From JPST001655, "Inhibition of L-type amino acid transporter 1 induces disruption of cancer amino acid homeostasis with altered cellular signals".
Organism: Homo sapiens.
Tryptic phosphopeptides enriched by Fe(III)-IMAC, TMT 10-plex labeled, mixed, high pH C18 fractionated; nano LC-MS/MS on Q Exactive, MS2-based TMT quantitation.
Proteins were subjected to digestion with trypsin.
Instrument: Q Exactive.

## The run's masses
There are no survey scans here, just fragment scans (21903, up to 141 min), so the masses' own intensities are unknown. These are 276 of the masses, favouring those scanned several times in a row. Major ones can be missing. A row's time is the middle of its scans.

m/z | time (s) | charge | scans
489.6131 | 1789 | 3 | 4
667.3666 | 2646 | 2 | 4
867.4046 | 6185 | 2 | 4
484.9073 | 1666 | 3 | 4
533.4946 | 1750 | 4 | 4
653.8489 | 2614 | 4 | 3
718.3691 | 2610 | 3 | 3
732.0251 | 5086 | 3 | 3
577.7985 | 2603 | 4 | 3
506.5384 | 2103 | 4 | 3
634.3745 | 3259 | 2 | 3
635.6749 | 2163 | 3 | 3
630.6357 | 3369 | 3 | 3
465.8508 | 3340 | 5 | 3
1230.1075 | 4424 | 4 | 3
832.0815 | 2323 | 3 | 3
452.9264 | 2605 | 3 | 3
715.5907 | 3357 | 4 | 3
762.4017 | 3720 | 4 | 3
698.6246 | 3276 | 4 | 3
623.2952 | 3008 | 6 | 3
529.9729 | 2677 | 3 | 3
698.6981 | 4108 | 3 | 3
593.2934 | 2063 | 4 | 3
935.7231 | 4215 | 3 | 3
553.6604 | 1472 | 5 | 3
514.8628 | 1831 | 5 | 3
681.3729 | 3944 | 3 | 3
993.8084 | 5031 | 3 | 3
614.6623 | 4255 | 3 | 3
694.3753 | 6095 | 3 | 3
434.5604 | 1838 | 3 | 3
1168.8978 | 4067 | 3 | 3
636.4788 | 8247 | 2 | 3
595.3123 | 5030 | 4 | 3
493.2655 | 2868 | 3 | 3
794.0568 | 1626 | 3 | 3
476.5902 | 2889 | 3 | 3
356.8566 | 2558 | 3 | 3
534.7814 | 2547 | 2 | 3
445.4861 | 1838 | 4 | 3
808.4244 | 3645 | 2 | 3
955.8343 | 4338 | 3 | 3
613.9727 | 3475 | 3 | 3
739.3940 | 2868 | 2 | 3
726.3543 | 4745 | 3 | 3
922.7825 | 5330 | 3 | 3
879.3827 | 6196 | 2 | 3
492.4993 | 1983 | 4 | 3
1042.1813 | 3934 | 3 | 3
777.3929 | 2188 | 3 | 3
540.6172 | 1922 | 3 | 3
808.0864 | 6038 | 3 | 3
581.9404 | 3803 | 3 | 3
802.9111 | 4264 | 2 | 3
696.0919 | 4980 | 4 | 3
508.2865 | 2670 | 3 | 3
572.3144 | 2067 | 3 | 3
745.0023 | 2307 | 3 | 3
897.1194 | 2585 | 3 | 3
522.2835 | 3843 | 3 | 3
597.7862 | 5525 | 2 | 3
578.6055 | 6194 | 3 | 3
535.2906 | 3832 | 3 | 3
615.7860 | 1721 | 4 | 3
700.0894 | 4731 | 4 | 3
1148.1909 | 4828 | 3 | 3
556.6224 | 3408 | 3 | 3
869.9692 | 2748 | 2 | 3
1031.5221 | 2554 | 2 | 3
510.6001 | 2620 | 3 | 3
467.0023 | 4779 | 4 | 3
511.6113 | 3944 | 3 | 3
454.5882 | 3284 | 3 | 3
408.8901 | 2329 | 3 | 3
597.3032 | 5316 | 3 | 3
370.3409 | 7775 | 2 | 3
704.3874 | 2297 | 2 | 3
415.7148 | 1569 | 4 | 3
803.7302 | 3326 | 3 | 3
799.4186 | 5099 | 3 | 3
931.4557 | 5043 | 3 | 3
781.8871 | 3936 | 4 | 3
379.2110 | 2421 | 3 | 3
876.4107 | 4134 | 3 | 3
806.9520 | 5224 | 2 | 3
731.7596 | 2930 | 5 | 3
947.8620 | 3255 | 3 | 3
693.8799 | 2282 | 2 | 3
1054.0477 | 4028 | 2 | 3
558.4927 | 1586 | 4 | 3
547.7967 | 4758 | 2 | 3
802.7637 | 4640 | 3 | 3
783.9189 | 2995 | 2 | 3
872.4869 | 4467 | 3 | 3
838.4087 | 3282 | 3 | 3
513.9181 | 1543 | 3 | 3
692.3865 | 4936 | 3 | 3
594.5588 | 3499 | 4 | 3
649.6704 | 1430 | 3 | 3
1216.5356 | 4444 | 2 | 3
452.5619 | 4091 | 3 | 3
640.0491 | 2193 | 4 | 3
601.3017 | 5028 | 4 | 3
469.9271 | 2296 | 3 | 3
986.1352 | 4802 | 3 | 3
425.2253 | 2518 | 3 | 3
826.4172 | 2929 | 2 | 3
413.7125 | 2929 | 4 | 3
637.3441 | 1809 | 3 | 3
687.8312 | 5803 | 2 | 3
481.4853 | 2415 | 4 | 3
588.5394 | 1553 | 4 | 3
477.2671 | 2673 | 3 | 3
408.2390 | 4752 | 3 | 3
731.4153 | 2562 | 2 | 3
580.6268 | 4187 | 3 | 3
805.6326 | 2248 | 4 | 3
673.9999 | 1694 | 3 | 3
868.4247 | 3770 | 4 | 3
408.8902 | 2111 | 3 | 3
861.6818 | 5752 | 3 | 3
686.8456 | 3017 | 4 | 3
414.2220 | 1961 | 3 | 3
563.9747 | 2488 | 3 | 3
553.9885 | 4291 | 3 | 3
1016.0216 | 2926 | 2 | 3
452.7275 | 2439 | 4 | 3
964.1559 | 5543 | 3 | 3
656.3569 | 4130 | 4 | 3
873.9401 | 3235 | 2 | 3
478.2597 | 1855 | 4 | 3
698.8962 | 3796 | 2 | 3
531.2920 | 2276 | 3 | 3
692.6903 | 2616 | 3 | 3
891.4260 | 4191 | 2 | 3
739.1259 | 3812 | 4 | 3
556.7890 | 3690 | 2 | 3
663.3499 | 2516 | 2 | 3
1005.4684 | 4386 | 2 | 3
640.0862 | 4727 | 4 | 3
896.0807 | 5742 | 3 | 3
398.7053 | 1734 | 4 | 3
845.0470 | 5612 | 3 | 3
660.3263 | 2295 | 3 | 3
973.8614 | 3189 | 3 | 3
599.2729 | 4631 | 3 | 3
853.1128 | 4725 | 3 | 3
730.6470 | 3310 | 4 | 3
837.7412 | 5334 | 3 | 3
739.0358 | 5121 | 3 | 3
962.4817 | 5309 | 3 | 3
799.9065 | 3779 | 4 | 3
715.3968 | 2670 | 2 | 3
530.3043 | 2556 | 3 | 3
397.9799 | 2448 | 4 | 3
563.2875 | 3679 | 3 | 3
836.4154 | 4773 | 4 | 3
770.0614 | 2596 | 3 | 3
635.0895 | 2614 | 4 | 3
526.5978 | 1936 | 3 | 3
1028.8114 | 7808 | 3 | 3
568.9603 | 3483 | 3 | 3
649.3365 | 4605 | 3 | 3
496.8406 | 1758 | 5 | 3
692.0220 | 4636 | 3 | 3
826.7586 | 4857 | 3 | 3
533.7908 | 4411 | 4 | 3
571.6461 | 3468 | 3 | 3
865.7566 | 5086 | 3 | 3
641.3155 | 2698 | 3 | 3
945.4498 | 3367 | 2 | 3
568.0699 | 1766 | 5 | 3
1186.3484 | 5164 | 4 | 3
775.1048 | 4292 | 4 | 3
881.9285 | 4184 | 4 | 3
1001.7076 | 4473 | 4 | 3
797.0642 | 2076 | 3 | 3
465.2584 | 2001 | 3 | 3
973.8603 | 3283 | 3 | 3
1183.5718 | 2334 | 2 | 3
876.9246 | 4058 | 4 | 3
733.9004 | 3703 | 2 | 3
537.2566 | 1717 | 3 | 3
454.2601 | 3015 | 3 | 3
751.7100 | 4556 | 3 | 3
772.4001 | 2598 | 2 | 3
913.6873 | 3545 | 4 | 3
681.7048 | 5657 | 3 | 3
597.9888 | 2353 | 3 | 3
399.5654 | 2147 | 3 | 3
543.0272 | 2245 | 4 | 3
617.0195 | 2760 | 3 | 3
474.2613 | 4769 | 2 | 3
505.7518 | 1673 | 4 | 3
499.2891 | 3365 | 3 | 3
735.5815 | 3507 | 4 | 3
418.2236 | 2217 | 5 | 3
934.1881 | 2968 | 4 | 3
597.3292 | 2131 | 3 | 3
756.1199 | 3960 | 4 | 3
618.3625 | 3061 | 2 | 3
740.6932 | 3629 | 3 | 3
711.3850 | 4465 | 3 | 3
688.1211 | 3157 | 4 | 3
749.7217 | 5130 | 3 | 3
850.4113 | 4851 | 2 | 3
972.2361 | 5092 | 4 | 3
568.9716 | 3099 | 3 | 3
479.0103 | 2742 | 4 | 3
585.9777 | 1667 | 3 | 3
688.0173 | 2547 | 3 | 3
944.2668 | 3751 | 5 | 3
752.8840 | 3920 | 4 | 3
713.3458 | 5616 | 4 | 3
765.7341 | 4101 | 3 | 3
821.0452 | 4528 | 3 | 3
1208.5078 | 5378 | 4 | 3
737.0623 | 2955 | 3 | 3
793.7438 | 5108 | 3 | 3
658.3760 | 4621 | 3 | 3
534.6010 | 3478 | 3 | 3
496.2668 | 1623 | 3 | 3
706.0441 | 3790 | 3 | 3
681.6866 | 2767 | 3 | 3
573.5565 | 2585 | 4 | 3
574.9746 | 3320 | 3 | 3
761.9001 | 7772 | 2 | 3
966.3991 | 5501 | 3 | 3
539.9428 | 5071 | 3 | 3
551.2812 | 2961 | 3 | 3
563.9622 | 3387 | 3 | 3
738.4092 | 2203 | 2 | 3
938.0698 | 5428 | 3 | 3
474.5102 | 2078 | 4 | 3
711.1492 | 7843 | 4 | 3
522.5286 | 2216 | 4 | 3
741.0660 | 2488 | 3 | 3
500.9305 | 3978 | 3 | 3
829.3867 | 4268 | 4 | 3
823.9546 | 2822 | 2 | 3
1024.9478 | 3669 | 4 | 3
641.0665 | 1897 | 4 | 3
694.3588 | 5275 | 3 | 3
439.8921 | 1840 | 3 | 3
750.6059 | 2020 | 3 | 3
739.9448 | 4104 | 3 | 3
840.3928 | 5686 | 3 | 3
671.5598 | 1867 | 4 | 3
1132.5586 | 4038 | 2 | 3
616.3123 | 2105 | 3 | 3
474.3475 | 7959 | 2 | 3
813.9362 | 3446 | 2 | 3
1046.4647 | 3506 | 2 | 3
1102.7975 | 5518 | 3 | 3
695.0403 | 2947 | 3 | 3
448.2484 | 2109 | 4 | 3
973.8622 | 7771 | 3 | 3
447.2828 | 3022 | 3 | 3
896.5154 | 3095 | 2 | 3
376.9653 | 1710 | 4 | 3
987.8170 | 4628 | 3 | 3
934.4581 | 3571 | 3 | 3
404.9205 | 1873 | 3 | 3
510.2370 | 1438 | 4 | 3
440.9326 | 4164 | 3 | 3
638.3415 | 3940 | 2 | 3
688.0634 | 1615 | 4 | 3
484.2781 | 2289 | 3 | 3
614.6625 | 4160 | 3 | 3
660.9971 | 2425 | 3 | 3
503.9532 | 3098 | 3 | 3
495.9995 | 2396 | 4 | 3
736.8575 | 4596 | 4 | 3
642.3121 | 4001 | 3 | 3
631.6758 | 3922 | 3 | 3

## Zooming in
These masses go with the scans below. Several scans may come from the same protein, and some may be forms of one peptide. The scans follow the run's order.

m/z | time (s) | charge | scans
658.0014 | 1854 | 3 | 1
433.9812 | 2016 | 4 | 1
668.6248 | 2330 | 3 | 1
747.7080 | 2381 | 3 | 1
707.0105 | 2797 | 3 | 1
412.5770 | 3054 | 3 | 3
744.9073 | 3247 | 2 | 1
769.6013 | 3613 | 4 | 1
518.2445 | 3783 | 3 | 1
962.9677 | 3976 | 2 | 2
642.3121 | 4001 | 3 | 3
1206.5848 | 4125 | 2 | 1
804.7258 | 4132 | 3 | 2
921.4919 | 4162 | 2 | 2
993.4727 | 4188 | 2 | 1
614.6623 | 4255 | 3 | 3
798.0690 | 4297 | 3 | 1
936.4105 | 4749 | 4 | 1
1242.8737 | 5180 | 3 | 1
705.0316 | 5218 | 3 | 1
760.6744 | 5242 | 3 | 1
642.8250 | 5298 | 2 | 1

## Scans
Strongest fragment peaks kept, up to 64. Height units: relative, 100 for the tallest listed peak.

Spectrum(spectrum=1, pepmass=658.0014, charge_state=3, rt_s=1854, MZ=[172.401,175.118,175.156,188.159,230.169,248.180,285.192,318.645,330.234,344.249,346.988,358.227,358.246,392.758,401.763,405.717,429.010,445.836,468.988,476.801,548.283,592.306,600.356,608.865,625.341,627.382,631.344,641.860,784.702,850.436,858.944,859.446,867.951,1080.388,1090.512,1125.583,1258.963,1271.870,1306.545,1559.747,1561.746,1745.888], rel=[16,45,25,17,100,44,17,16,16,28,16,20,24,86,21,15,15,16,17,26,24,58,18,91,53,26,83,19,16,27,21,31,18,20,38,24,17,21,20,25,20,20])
Rank 1: (tmt)-QK(tmt)S(ph)PAQSDSTTQR
Confidence: near certain
Assignments:
175.12 → y1
230.17 → tag ion
330.23 → a1
358.23 → b1
358.25 → b2++
392.76 → b3-H3PO4++
476.80 → b5-H3PO4++
592.31 → y5
625.34 → p-H3PO4+++
641.86 → b8-H3PO4++
1090.51 → y10

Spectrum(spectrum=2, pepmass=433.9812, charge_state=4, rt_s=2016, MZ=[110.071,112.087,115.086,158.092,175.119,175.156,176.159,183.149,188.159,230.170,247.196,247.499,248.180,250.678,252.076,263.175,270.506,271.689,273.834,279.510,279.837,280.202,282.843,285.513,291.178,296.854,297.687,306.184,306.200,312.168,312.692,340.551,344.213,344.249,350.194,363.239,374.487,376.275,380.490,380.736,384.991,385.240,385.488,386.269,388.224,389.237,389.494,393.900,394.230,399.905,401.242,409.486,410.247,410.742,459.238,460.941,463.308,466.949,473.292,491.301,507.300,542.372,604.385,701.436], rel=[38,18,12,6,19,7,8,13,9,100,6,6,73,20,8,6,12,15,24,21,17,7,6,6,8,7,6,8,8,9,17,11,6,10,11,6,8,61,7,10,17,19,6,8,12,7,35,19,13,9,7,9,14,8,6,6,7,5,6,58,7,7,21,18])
Rank 1: unidentified

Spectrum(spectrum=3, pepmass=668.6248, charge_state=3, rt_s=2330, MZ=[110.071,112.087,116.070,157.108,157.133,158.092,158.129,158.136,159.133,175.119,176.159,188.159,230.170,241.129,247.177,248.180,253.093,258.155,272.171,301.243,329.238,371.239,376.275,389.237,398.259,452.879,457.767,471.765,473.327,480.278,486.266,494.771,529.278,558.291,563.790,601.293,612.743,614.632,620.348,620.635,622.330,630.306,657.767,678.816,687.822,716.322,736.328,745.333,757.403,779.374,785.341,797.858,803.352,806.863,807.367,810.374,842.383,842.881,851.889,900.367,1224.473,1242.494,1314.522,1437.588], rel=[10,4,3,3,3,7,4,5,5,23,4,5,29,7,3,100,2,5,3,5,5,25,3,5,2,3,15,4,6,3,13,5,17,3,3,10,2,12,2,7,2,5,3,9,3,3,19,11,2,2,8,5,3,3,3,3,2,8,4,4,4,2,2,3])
Rank 1: not identified

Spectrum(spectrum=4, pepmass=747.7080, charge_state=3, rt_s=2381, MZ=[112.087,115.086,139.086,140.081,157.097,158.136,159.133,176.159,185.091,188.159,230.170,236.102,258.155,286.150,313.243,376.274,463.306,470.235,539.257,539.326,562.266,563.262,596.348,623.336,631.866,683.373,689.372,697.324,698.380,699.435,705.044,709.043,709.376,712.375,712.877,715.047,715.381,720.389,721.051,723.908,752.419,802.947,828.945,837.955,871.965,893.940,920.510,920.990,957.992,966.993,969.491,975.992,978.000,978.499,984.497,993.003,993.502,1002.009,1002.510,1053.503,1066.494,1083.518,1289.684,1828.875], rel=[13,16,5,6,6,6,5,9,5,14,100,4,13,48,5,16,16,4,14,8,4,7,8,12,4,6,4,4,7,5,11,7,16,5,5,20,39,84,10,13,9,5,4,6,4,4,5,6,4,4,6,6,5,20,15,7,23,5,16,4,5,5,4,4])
Rank 1: (ac)-SRPSS(ph)TGPSANK(tmt)PC(cam)SK(tmt)
Confidence: very likely
Assignments:
112.09 → imm. R-NH3
157.10 → PS-CO internal
185.09 → PS internal
230.17 → tag ion
258.16 → a2
286.15 → b2
376.27 → y1
463.31 → y2
470.24 → b4
539.26 → b5-H3PO4
539.33 → y5++
596.35 → y6++
623.34 → y3
631.87 → y7++
697.32 → b7-H3PO4
712.38 → b12-H3PO4++
712.88 → b12-H3PO4++ iso1
715.05 → p-H3PO4+++
715.38 → p-H3PO4+++ iso1
720.39 → y4
723.91 → y9++
752.42 → y10++
802.95 → y11++
1066.49 → b11-H3PO4

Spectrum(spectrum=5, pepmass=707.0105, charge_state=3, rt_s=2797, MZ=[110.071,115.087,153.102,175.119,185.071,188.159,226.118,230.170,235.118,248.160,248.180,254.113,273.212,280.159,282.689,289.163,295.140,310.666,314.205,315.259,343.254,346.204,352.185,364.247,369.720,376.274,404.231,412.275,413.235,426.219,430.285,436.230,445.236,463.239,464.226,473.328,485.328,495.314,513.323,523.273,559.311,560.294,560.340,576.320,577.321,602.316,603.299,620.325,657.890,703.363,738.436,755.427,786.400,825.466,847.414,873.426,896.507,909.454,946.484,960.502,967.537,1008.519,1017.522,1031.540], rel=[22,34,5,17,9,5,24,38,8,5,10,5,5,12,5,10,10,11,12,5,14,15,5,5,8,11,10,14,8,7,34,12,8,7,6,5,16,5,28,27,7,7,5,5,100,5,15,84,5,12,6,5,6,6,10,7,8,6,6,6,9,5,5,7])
Rank 1: (tmt)-LSM(ox)PQSAAVSTT(ph)PPHNR
Confidence: very likely
Other possibilities: (tmt)-LSM(ox)PQS(ph)AAVSTTPPHNR, long shot
Positional isomers that this scan does not fully resolve.
Assignments for the leading candidate:
110.07 → imm. H
175.12 → y1
226.12 → PQ internal
230.17 → tag ion
235.12 → PH internal
289.16 → y2
310.67 → y5++
315.26 → a1
343.25 → b1
352.19 → y6-H3PO4++
412.28 → b2-H2O
426.22 → y3
430.29 → b2
513.32 → b3-CH4SO
523.27 → y4
559.31 → b3-H2O
577.32 → b3
603.30 → y5-NH3
620.33 → y5
703.36 → y6-H3PO4
738.44 → b5-CH4SO
825.47 → b6-CH4SO
896.51 → b7-CH4SO
960.50 → b7
967.54 → b8-CH4SO
1031.54 → b8

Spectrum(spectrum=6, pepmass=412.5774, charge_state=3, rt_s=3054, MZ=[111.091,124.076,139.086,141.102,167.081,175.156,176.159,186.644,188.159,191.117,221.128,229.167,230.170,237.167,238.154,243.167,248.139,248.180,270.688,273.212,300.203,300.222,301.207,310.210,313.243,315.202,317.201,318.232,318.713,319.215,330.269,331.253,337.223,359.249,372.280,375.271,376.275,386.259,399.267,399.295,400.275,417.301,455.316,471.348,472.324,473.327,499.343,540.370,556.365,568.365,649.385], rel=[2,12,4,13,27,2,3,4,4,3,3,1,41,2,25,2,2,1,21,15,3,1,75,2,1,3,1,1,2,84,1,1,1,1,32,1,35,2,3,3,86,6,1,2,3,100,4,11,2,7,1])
Rank 1: (tmt)-AVVS(ph)PPK(tmt)
Confidence: likely
Assignments:
230.17 → tag ion
237.17 → y2++
273.21 → a1
301.21 → b1
359.25 → y1-NH3
372.28 → a2
376.28 → y1
400.28 → b2
455.32 → y2-H2O
471.35 → a3
473.33 → y2
499.34 → b3
568.37 → b4-H3PO4

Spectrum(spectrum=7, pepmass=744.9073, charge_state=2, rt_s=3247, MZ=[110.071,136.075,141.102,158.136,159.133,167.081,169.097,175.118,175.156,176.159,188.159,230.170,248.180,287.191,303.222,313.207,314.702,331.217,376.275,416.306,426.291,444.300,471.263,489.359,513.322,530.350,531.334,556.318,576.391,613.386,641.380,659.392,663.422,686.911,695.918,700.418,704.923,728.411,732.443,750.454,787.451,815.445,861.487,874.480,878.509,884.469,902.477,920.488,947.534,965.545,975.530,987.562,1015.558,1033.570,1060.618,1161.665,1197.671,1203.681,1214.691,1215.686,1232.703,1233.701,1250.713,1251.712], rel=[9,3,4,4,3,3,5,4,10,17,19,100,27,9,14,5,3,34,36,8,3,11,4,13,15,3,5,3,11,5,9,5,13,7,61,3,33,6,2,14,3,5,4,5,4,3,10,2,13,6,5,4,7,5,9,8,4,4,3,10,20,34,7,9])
Rank 1: (tmt)-TIS(ph)QSSSLK(tmt)
Confidence: very likely
Other possibilities: (tmt)-TISQS(ph)SSLK(tmt), long shot
Positional isomers that this scan does not fully resolve.
Assignments for the leading candidate:
230.17 → tag ion
303.22 → a1
331.22 → b1
376.28 → y1
416.31 → a2
426.29 → b2-H2O
444.30 → b2
489.36 → y2
513.32 → b3-H3PO4
576.39 → y3
641.38 → b4-H3PO4
663.42 → y4
695.92 → p-H3PO4++
728.41 → b5-H3PO4
732.44 → y5-H2O
750.45 → y5
815.45 → b6-H3PO4
861.49 → y6-NH3
878.51 → y6
902.48 → b7-H3PO4
947.53 → y7-H3PO4
1015.56 → b8-H3PO4
1060.62 → y8-H3PO4

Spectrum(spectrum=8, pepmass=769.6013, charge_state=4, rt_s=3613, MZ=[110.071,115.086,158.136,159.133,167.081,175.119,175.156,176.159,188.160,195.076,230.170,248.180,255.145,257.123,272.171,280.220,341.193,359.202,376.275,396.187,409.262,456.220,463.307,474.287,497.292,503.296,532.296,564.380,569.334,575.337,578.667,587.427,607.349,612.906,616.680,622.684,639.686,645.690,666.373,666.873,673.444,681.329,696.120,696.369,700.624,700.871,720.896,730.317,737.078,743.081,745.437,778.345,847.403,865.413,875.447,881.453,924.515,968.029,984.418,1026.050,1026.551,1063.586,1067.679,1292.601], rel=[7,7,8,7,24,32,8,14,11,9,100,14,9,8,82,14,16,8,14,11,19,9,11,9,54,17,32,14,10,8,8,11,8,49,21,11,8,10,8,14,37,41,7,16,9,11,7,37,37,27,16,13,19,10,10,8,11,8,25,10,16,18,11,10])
Rank 1: (tmt)-K(tmt)TEMDK(tmt)S(ph)PFNS(ph)PSPQDS(ph)PR
Confidence: likely
Other possibilities: (tmt)-K(tmt)TEMDK(tmt)S(ph)PFNSPS(ph)PQDS(ph)PR, long shot
Positional isomers that this scan does not fully resolve.
Assignments for the leading candidate:
175.12 → y1
230.17 → tag ion
255.15 → y2-NH3
272.17 → y2
341.19 → y3-H3PO4
409.26 → b3++
456.22 → y4-H3PO4
474.29 → b6+++
532.30 → b5++
587.43 → b1
681.33 → y6-H3PO4
745.44 → b7-H3PO4++
865.41 → y8-H3PO4
924.52 → b10-H3PO4++
1063.59 → b5

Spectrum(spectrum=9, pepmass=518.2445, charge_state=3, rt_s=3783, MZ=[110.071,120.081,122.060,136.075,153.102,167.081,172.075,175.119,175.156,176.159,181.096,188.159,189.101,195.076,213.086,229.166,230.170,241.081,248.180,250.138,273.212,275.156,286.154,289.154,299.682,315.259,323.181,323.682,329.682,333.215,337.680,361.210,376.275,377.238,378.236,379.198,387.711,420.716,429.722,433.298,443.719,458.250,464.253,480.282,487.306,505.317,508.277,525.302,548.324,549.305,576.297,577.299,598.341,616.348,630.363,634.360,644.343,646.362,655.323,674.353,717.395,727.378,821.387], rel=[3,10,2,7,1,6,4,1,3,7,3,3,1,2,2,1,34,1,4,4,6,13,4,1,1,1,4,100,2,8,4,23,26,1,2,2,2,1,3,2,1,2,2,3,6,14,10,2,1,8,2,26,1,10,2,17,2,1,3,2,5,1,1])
Rank 1: (tmt)-MFS(ph)PM(ox)EEK(tmt)
Confidence: near certain
Assignments:
120.08 → imm. F
230.17 → tag ion
333.22 → a1
361.21 → b1
376.28 → y1
480.28 → a2
487.31 → y2-H2O
505.32 → y2
508.28 → b2
577.30 → b3-H3PO4
616.35 → y3-H2O
634.36 → y3
674.35 → b4-H3PO4
717.40 → y4-CH4SO
821.39 → b5-H3PO4

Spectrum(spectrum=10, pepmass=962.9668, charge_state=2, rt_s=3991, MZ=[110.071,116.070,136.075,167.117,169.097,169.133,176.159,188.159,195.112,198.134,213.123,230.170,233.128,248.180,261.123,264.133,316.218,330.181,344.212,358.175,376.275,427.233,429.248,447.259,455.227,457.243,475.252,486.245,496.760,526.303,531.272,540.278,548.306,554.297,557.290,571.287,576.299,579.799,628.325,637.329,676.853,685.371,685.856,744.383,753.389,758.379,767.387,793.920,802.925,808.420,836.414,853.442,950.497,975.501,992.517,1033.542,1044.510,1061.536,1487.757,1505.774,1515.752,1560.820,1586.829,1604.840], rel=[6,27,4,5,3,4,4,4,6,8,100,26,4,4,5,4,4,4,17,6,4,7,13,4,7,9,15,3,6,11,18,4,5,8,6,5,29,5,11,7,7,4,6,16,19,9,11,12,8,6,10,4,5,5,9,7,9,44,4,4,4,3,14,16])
Rank 1: (tmt)-NMTPYRS(ph)PPPYVPP
Confidence: near certain
Assignments:
116.07 → y1
136.08 → imm. Y
195.11 → y2-H2O
213.12 → y2
230.17 → tag ion
233.13 → PY-CO internal
261.12 → PY internal
316.22 → a1
344.21 → b1
358.18 → PPY internal
447.26 → a2
455.23 → PPPY internal
457.24 → b2-H2O
475.25 → b2
531.27 → b7-H3PO4++
548.31 → a3
554.30 → PPPYV internal
576.30 → b3
579.80 → b8-H3PO4++
628.33 → b9-H3PO4++
676.85 → b10-H3PO4++
758.38 → b11-H3PO4++
808.42 → a5
836.41 → b5
992.52 → b6
1061.54 → b7-H3PO4
1515.75 → b11-H3PO4

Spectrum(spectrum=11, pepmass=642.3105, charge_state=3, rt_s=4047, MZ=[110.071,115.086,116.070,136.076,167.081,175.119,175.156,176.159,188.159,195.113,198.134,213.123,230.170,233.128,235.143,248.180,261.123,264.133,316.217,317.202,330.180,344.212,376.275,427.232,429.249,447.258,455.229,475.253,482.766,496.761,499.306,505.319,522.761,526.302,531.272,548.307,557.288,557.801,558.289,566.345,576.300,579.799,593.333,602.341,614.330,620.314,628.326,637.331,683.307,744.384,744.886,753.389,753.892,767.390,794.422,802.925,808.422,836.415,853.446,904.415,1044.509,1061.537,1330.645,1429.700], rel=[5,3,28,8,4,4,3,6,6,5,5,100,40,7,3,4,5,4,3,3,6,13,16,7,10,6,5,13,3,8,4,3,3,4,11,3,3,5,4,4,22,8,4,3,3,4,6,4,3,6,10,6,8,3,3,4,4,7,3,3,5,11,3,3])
The same neutral mass as scan 10, in a different charge state. Shared peaks include that scan's b1, b2, b3, b5, y1 and y2.
Rank 1: (tmt)-NMTPYRS(ph)PPPYVPP
Confidence: likely
Other possibilities: (tmt)-NMTPYRSPPPY(ph)VPP, long shot
Positional isomers that this scan does not fully resolve.
Assignments for the leading candidate:
116.07 → y1
136.08 → imm. Y
195.11 → y2-H2O
213.12 → y2
230.17 → tag ion
233.13 → PY-CO internal
261.12 → PY internal
316.22 → a1
344.21 → b1
447.26 → a2
455.23 → PPPY internal
475.25 → b2
496.76 → b6++
531.27 → b7-H3PO4++
548.31 → a3
558.29 → b3-H2O
576.30 → b3
579.80 → b8-H3PO4++
628.33 → b9-H3PO4++
808.42 → a5
836.42 → b5
1061.54 → b7-H3PO4

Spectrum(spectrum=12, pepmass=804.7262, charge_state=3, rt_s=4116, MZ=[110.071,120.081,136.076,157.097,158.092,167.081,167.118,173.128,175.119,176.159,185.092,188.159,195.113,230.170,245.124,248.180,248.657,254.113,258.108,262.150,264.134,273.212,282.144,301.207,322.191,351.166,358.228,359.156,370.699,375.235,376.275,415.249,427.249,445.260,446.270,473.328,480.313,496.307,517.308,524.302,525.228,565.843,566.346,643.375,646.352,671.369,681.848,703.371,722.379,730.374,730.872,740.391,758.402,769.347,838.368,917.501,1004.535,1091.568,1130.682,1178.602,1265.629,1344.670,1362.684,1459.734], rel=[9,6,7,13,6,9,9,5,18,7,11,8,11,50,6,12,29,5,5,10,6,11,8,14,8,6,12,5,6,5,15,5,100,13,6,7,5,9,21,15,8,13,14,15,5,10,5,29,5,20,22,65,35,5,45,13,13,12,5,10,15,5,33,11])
Rank 1: (tmt)-AGS(ph)PFSPPPSSSSLTGEAAISR
Confidence: near certain
Assignments:
120.08 → imm. F
157.10 → SP-CO internal
158.09 → y1-NH3
167.08 → SP-H2O internal
167.12 → PP-CO internal
175.12 → y1
185.09 → SP internal
195.11 → PP internal
230.17 → tag ion
245.12 → y2-NH3
258.11 → GEA internal
262.15 → y2
264.13 → SPP-H2O internal
273.21 → a1
282.14 → SPP internal
301.21 → b1
358.23 → b2
359.16 → PSSS internal
375.24 → y3
427.25 → b3-H3PO4
446.27 → y4
517.31 → y5
524.30 → b4-H3PO4
525.23 → b3
646.35 → y6
671.37 → b5-H3PO4
681.85 → y14++
703.37 → y7
730.37 → y15++
730.87 → y15++ iso1
758.40 → b6-H3PO4
769.35 → b5
838.37 → b6-H2O
917.50 → y9
1004.54 → y10
1091.57 → y11
1178.60 → y12
1265.63 → y13
1344.67 → y14-H2O
1362.68 → y14
1459.73 → y15

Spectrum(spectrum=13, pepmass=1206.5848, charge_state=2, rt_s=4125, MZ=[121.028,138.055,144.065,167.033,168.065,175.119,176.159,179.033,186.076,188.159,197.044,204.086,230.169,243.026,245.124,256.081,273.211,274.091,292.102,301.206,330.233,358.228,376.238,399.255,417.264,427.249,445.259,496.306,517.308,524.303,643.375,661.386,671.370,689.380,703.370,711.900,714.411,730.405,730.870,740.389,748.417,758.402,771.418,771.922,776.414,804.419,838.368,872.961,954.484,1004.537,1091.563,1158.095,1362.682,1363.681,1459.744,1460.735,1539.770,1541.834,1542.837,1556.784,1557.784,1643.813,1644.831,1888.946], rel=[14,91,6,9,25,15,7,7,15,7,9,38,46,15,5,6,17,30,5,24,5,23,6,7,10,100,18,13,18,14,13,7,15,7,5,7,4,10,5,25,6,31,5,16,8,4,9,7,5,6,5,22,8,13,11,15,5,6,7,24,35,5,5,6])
The same neutral mass as scan 12, at another charge and at about the same time. Shared peaks include that scan's b2, y1, y5, y7, y10, y11, y14 and y15.
Rank 1: (tmt)-AGS(ph)PFSPPPSSSSLTGEAAISR
Confidence: likely
Other possibilities: (tmt)-AGSPFS(ph)PPPSSSSLTGEAAISR, long shot
Positional isomers that this scan does not fully resolve.
Assignments for the leading candidate:
175.12 → y1
230.17 → tag ion
245.12 → y2-NH3
273.21 → a1
301.21 → b1
330.23 → a2
358.23 → b2
427.25 → b3-H3PO4
517.31 → y5
524.30 → b4-H3PO4
671.37 → b5-H3PO4
703.37 → y7
758.40 → b6-H3PO4
804.42 → y8
838.37 → b6-H2O
1004.54 → y10
1091.56 → y11
1362.68 → y14
1363.68 → y14 iso1
1459.74 → y15
1460.74 → y15 iso1
1539.77 → y16-NH3
1556.78 → y16
1557.78 → y16 iso1
1643.81 → y17

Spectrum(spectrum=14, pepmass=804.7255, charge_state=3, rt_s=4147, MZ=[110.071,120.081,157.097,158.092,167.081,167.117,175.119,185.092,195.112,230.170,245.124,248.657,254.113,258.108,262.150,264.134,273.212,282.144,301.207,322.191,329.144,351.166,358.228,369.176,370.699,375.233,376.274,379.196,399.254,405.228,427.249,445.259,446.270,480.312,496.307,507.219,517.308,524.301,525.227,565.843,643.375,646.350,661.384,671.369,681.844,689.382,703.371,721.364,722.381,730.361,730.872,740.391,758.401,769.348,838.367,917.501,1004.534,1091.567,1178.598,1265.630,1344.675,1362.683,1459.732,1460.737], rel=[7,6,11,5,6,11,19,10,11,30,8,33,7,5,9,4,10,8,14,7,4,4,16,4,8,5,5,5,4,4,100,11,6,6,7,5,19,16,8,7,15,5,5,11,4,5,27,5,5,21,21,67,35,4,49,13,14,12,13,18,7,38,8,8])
The same precursor as scan 12. The peaks in common include scan 12's y9, y10, y11, y12, y13, y14, y14++ and y15.
Rank 1: (tmt)-AGS(ph)PFSPPPSSSSLTGEAAISR
Confidence: near certain
Assignments:
120.08 → imm. F
157.10 → SP-CO internal
158.09 → y1-NH3
167.08 → SP-H2O internal
167.12 → PP-CO internal
175.12 → y1
185.09 → SP internal
195.11 → PP internal
230.17 → tag ion
245.12 → y2-NH3
258.11 → GEA internal
262.15 → y2
264.13 → SPP-H2O internal
273.21 → a1
282.14 → SPP internal
301.21 → b1
329.14 → GEAA internal
358.23 → b2
369.18 → PPSS internal
375.23 → y3
379.20 → SPPP internal
427.25 → b3-H3PO4
446.27 → y4
507.22 → b3-H2O
517.31 → y5
524.30 → b4-H3PO4
525.23 → b3
646.35 → y6
671.37 → b5-H3PO4
681.84 → y14++
703.37 → y7
721.36 → y15-H2O++
758.40 → b6-H3PO4
769.35 → b5
838.37 → b6-H2O
917.50 → y9
1004.53 → y10
1091.57 → y11
1178.60 → y12
1265.63 → y13
1344.68 → y14-H2O
1362.68 → y14
1459.73 → y15
1460.74 → y15 iso1

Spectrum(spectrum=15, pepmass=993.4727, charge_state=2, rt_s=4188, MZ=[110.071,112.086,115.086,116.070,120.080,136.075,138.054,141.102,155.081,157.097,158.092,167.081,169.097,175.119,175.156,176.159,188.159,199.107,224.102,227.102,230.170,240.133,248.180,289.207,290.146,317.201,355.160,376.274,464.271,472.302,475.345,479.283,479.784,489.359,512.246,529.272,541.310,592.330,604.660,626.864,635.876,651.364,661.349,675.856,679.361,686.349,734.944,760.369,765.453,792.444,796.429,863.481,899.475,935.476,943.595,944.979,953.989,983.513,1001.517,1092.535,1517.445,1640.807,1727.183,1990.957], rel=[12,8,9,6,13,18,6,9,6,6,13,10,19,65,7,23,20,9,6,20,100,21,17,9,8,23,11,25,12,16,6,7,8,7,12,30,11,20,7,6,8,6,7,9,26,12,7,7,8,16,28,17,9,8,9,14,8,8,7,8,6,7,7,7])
Rank 1: (tmt)-SFQSLAC(cam)S(ph)PGLPAADR
Confidence: near certain
Assignments:
112.09 → imm. R-NH3
120.08 → imm. F
158.09 → y1-NH3
175.12 → y1
230.17 → tag ion
240.13 → PAA internal
289.21 → a1
290.15 → y2
317.20 → b1
355.16 → PAAD internal
464.27 → b2
512.25 → y5-NH3
529.27 → y5
592.33 → b3
651.36 → a4
661.35 → b4-H2O
679.36 → b4
792.44 → b5
796.43 → y8
863.48 → b6
1092.54 → b8-H3PO4

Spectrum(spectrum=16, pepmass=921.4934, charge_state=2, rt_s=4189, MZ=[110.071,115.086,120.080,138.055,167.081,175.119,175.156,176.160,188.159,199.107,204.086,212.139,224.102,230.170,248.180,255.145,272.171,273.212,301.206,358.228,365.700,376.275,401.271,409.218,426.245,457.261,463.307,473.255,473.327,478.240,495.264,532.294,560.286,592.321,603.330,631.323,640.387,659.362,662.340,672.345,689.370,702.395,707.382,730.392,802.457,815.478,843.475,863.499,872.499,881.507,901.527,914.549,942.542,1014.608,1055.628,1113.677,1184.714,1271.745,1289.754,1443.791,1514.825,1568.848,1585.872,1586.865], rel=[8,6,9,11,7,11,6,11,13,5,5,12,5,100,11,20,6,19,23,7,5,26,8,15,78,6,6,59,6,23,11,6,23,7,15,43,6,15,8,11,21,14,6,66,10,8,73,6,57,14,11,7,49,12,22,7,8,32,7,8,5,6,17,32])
Rank 1: (tmt)-AGDSAVLVLPPS(ph)PGPR
Confidence: near certain
Assignments:
175.12 → y1
230.17 → tag ion
255.15 → y2-NH3
272.17 → y2
273.21 → a1
301.21 → b1
358.23 → b2
409.22 → y4-NH3
426.25 → y4
473.26 → b3
495.26 → y5-H3PO4
532.29 → a4
560.29 → b4
592.32 → y6-H3PO4
603.33 → a5
631.32 → b5
689.37 → y7-H3PO4
702.40 → a6
730.39 → b6
802.46 → y8-H3PO4
815.48 → a7
843.48 → b7
872.50 → p-H3PO4++
901.53 → y9-H3PO4
914.55 → a8
942.54 → b8
1014.61 → y10-H3PO4
1055.63 → b9
1113.68 → y11-H3PO4
1184.71 → y12-H3PO4
1271.75 → y13-H3PO4
1443.79 → y15-H3PO4

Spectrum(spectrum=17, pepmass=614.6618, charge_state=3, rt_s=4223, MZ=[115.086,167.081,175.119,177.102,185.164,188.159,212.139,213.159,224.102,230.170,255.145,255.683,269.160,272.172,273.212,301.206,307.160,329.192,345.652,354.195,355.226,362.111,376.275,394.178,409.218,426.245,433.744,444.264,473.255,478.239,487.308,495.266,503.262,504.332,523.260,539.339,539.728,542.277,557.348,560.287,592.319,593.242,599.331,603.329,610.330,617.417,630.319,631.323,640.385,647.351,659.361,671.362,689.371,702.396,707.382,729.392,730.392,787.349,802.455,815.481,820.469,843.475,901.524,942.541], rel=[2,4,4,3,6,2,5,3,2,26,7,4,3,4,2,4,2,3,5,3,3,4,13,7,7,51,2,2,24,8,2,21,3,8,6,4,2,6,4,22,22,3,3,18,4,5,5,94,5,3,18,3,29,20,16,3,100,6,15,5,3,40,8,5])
Same neutral mass as scan 16, at another charge. The peaks in common include that scan's b4, b5, b6, b7, b8, y1, y2 and y4.
Rank 1: (tmt)-AGDSAVLVLPPS(ph)PGPR
Confidence: near certain
Assignments:
175.12 → y1
185.16 → VL-CO internal
213.16 → VL internal
230.17 → tag ion
255.15 → y2-NH3
272.17 → y2
273.21 → a1
301.21 → b1
329.19 → y3
345.65 → y6++
362.11 → PPS(ph) internal
394.18 → y7++
409.22 → y4-NH3
426.25 → y4
473.26 → b3
495.27 → y5-H3PO4
542.28 → b4-H2O
560.29 → b4
592.32 → y6-H3PO4
593.24 → y5
603.33 → a5
631.32 → b5
689.37 → y7-H3PO4
702.40 → a6
730.39 → b6
787.35 → y7
802.46 → y8-H3PO4
815.48 → a7
843.48 → b7
901.52 → y9-H3PO4
942.54 → b8

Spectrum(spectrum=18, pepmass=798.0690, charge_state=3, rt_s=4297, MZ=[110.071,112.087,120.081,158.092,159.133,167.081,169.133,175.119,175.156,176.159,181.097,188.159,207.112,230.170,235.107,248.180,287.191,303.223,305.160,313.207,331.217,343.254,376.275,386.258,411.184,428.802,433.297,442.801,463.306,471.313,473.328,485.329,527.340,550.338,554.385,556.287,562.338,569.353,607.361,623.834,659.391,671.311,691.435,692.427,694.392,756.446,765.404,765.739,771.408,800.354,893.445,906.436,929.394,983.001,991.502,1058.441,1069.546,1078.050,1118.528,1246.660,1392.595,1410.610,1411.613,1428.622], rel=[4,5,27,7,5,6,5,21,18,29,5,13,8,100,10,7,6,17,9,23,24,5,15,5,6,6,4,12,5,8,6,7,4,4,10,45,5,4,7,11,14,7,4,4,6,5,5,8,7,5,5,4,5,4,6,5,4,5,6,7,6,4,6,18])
Rank 1: (tmt)-T(ph)PVK(tmt)PSSVEEEDSFFR
Confidence: toss-up
Other possibilities: (tmt)-TPVK(tmt)PSS(ph)VEEEDSFFR, long shot; (tmt)-TPVK(tmt)PS(ph)SVEEEDSFFR, long shot
Positional isomers that this scan does not fully resolve.
Assignments for the leading candidate:
112.09 → imm. R-NH3
120.08 → imm. F
158.09 → y1-NH3
175.12 → y1
230.17 → tag ion
305.16 → y2-NH3
411.18 → b1
554.39 → PVK(tmt) internal
556.29 → y4
569.35 → b7-H3PO4++
671.31 → y5
765.40 → p-H3PO4+++
765.74 → p-H3PO4+++ iso1
800.35 → y6
893.45 → y13++
929.39 → y7
991.50 → y15++
1058.44 → y8
1410.61 → y12-H2O
1411.61 → y12-H2O iso1
1428.62 → y12

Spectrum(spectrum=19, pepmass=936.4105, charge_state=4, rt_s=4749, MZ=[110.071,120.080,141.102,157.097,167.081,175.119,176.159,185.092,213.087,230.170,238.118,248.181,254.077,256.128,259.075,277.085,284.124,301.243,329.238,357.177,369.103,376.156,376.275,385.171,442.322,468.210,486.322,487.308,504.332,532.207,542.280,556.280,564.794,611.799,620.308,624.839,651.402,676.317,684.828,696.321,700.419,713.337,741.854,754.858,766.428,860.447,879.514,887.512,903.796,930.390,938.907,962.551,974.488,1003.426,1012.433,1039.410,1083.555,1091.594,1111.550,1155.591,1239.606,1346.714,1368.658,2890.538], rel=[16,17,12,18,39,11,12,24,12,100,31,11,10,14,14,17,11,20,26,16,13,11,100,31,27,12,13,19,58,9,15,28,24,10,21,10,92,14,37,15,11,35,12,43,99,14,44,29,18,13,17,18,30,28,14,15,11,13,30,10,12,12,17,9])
Rank 1: (tmt)-VLSGNC(cam)NHQEGT(ph)SSDDELPS(ph)AEM(ox)IDFQK(tmt)
Confidence: long shot
Other possibilities: (tmt)-VLSGNC(cam)NHQEGT(ph)SS(ph)DDELPSAEM(ox)IDFQK(tmt), long shot; (tmt)-VLSGNC(cam)NHQEGT(ph)S(ph)SDDELPSAEM(ox)IDFQK(tmt), long shot; (tmt)-VLSGNC(cam)NHQEGTSS(ph)DDELPS(ph)AEM(ox)IDFQK(tmt), long shot
Positional isomers that this scan does not fully resolve.
Assignments for the leading candidate:
110.07 → imm. H
120.08 → imm. F
230.17 → tag ion
259.08 → EM(ox)-H2O internal
277.09 → EM(ox) internal
301.24 → a1
329.24 → b1
376.16 → M(ox)ID internal
376.28 → y1
442.32 → b2
486.32 → y2-H2O
487.31 → y2-NH3
504.33 → y2
556.28 → b8++
611.80 → b9-NH3++
620.31 → b9++
651.40 → y3
676.32 → b10-NH3++
684.83 → b10++
700.42 → b5
713.34 → b11++
754.86 → b12-H3PO4++
766.43 → y4
860.45 → b6
879.51 → y5
962.55 → y6-CH4SO
974.49 → b7
1083.56 → a8
1091.59 → y7-CH4SO
1111.55 → b8
1155.59 → y7
1239.61 → b9
1368.66 → b10

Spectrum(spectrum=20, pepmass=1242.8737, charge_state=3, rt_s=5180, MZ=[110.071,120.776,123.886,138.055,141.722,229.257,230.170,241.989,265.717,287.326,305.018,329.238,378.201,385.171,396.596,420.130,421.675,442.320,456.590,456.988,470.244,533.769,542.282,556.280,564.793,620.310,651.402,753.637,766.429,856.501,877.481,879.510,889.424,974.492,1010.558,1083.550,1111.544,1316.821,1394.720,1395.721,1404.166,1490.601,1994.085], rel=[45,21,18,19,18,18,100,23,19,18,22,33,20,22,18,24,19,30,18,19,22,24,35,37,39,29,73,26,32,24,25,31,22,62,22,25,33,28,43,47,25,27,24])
Rank 1: (tmt)-VLSGNC(cam)NHQEGTS(ph)S(ph)DDELPSAEMIDFQK(tmt)
Confidence: long shot
Other possibilities: (tmt)-VLSGNC(cam)NHQEGT(ph)SS(ph)DDELPSAEMIDFQK(tmt), long shot; (tmt)-VLSGNC(cam)NHQEGT(ph)S(ph)SDDELPSAEMIDFQK(tmt), long shot
Positional isomers that this scan does not fully resolve.
Assignments for the leading candidate:
110.07 → imm. H
230.17 → tag ion
329.24 → b1
385.17 → PSAE internal
442.32 → b2
556.28 → b8++
620.31 → b9++
651.40 → y3
766.43 → y4
879.51 → y5
974.49 → b7
1010.56 → y6
1083.55 → a8
1111.54 → b8
1394.72 → y10
1395.72 → y10 iso1

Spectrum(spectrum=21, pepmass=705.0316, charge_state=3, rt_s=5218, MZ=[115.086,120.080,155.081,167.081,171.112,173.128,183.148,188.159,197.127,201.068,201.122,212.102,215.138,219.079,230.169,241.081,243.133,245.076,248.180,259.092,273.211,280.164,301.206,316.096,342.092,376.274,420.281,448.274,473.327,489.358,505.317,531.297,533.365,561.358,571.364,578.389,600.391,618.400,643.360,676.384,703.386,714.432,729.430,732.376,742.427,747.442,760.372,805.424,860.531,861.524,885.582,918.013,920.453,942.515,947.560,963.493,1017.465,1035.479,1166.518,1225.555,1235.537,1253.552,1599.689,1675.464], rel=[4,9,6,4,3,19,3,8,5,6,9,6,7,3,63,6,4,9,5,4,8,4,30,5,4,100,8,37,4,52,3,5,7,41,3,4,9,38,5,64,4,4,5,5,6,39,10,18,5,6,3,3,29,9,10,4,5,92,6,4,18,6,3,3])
Rank 1: (tmt)-AFLDEDDMSLEEIK(tmt)
Confidence: near certain
Assignments:
120.08 → imm. F
173.13 → SL-CO internal
201.07 → MS-H2O internal
201.12 → SL internal
215.14 → LE-CO internal
219.08 → MS internal
230.17 → tag ion
241.08 → EE-H2O internal
243.13 → LE internal
245.08 → DE internal
259.09 → EE internal
273.21 → a1
301.21 → b1
376.27 → y1
420.28 → a2
448.27 → b2
489.36 → y2
533.37 → a3
561.36 → b3
600.39 → y3-H2O
618.40 → y3
676.38 → b4
729.43 → y4-H2O
747.44 → y4
805.42 → b5
860.53 → y5
920.45 → b6
947.56 → y6
1017.47 → b7-H2O
1035.48 → b7
1166.52 → b8
1225.56 → a9
1235.54 → b9-H2O
1253.55 → b9

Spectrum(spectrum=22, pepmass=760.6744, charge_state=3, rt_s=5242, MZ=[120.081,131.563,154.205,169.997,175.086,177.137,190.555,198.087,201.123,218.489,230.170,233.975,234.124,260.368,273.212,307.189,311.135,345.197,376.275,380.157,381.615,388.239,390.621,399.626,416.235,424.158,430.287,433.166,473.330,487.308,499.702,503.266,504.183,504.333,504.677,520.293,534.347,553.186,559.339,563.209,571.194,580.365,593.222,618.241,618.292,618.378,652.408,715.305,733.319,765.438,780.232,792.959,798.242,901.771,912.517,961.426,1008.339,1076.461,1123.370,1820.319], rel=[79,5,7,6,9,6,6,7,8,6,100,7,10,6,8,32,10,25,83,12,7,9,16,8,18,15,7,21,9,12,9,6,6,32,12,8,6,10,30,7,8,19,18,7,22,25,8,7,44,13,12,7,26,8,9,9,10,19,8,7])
Rank 1: not identified

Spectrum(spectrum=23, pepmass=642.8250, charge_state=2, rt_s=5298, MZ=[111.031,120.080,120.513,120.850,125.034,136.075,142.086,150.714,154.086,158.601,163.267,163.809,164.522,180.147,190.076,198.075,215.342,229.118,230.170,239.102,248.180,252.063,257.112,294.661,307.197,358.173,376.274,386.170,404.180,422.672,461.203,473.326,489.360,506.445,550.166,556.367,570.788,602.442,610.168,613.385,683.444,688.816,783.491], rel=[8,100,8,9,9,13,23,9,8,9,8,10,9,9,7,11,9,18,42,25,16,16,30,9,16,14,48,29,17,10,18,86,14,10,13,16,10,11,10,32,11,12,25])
Rank 1: (tmt)-C(cam)SPAS(ph)PK(tmt)
Confidence: likely
Other possibilities: (tmt)-C(cam)S(ph)PASPK(tmt), long shot
Positional isomers that this scan does not fully resolve.
Assignments for the leading candidate:
230.17 → tag ion
307.20 → y4-H3PO4++
376.27 → y1
473.33 → y2
613.39 → y4-H3PO4

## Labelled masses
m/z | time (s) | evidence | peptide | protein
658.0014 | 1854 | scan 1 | (tmt)-QK(tmt)S(ph)PAQSDSTTQR | AFF4
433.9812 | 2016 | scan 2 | unlabelled | -
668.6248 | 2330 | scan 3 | unlabelled | -
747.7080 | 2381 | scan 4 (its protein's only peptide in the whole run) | (ac)-SRPSS(ph)TGPSANK(tmt)PC(cam)SK(tmt) | SIAH2 (rests on one peptide)
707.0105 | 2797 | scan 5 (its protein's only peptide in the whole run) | (tmt)-LSM(ox)PQSAAVSTT(ph)PPHNR (site uncertain) | RALGAPB (rests on one peptide)
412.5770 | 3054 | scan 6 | (tmt)-AVVS(ph)PPK(tmt) (uncertain) | RANBP2 (or a close relative), if the peptide is right
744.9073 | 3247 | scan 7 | (tmt)-TIS(ph)QSSSLK(tmt) (site uncertain) | AFF4
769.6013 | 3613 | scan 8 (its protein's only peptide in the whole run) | (tmt)-K(tmt)TEMDK(tmt)S(ph)PFNS(ph)PSPQDS(ph)PR (site uncertain) | NFIC (rests on one peptide)
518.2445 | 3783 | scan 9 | (tmt)-MFS(ph)PM(ox)EEK(tmt) | AFF4
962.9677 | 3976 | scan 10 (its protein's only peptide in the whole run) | (tmt)-NMTPYRS(ph)PPPYVPP | DAG1 (rests on one peptide)
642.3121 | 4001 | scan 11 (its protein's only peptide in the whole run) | (tmt)-NMTPYRS(ph)PPPYVPP (site uncertain) | DAG1 (rests on one peptide)
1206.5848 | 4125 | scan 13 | (tmt)-AGS(ph)PFSPPPSSSSLTGEAAISR (site uncertain) | PDLIM2
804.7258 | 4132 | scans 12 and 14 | (tmt)-AGS(ph)PFSPPPSSSSLTGEAAISR | PDLIM2
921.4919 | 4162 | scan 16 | (tmt)-AGDSAVLVLPPS(ph)PGPR | PDLIM2
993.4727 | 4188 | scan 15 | (tmt)-SFQSLAC(cam)S(ph)PGLPAADR | PDLIM2
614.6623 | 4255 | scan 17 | (tmt)-AGDSAVLVLPPS(ph)PGPR | PDLIM2
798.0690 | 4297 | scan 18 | (tmt)-T(ph)PVK(tmt)PSSVEEEDSFFR (site uncertain) | AFF4
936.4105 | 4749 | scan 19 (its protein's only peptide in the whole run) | (tmt)-VLSGNC(cam)NHQEGT(ph)SSDDELPS(ph)AEM(ox)IDFQK(tmt) (site uncertain) | GCFC2 (rests on one peptide)
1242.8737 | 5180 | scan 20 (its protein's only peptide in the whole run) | (tmt)-VLSGNC(cam)NHQEGTS(ph)S(ph)DDELPSAEMIDFQK(tmt) (site uncertain) | GCFC2 (rests on one peptide)
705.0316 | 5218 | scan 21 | (tmt)-AFLDEDDMSLEEIK(tmt) | ANKLE2
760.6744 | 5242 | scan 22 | unlabelled | -
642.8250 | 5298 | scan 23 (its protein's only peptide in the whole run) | (tmt)-C(cam)SPAS(ph)PK(tmt) (site uncertain) | BTBD18 (or a close relative) (rests on one peptide)

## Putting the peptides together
- Scans 1, 7, 9 and 18: 4 peptides of AF4/FMR2 family member 4 (AFF4, Q9UHB7). These scans cover residues 547-559, 674-689, 692-699 and 834-842 of its 1163 residues.
- Scans 12, 13, 14, 15, 16 and 17: 3 peptides of PDZ and LIM domain protein 2 (PDLIM2, Q96JY6). These scans cover residues 132-169 and 186-201 of its 352 residues.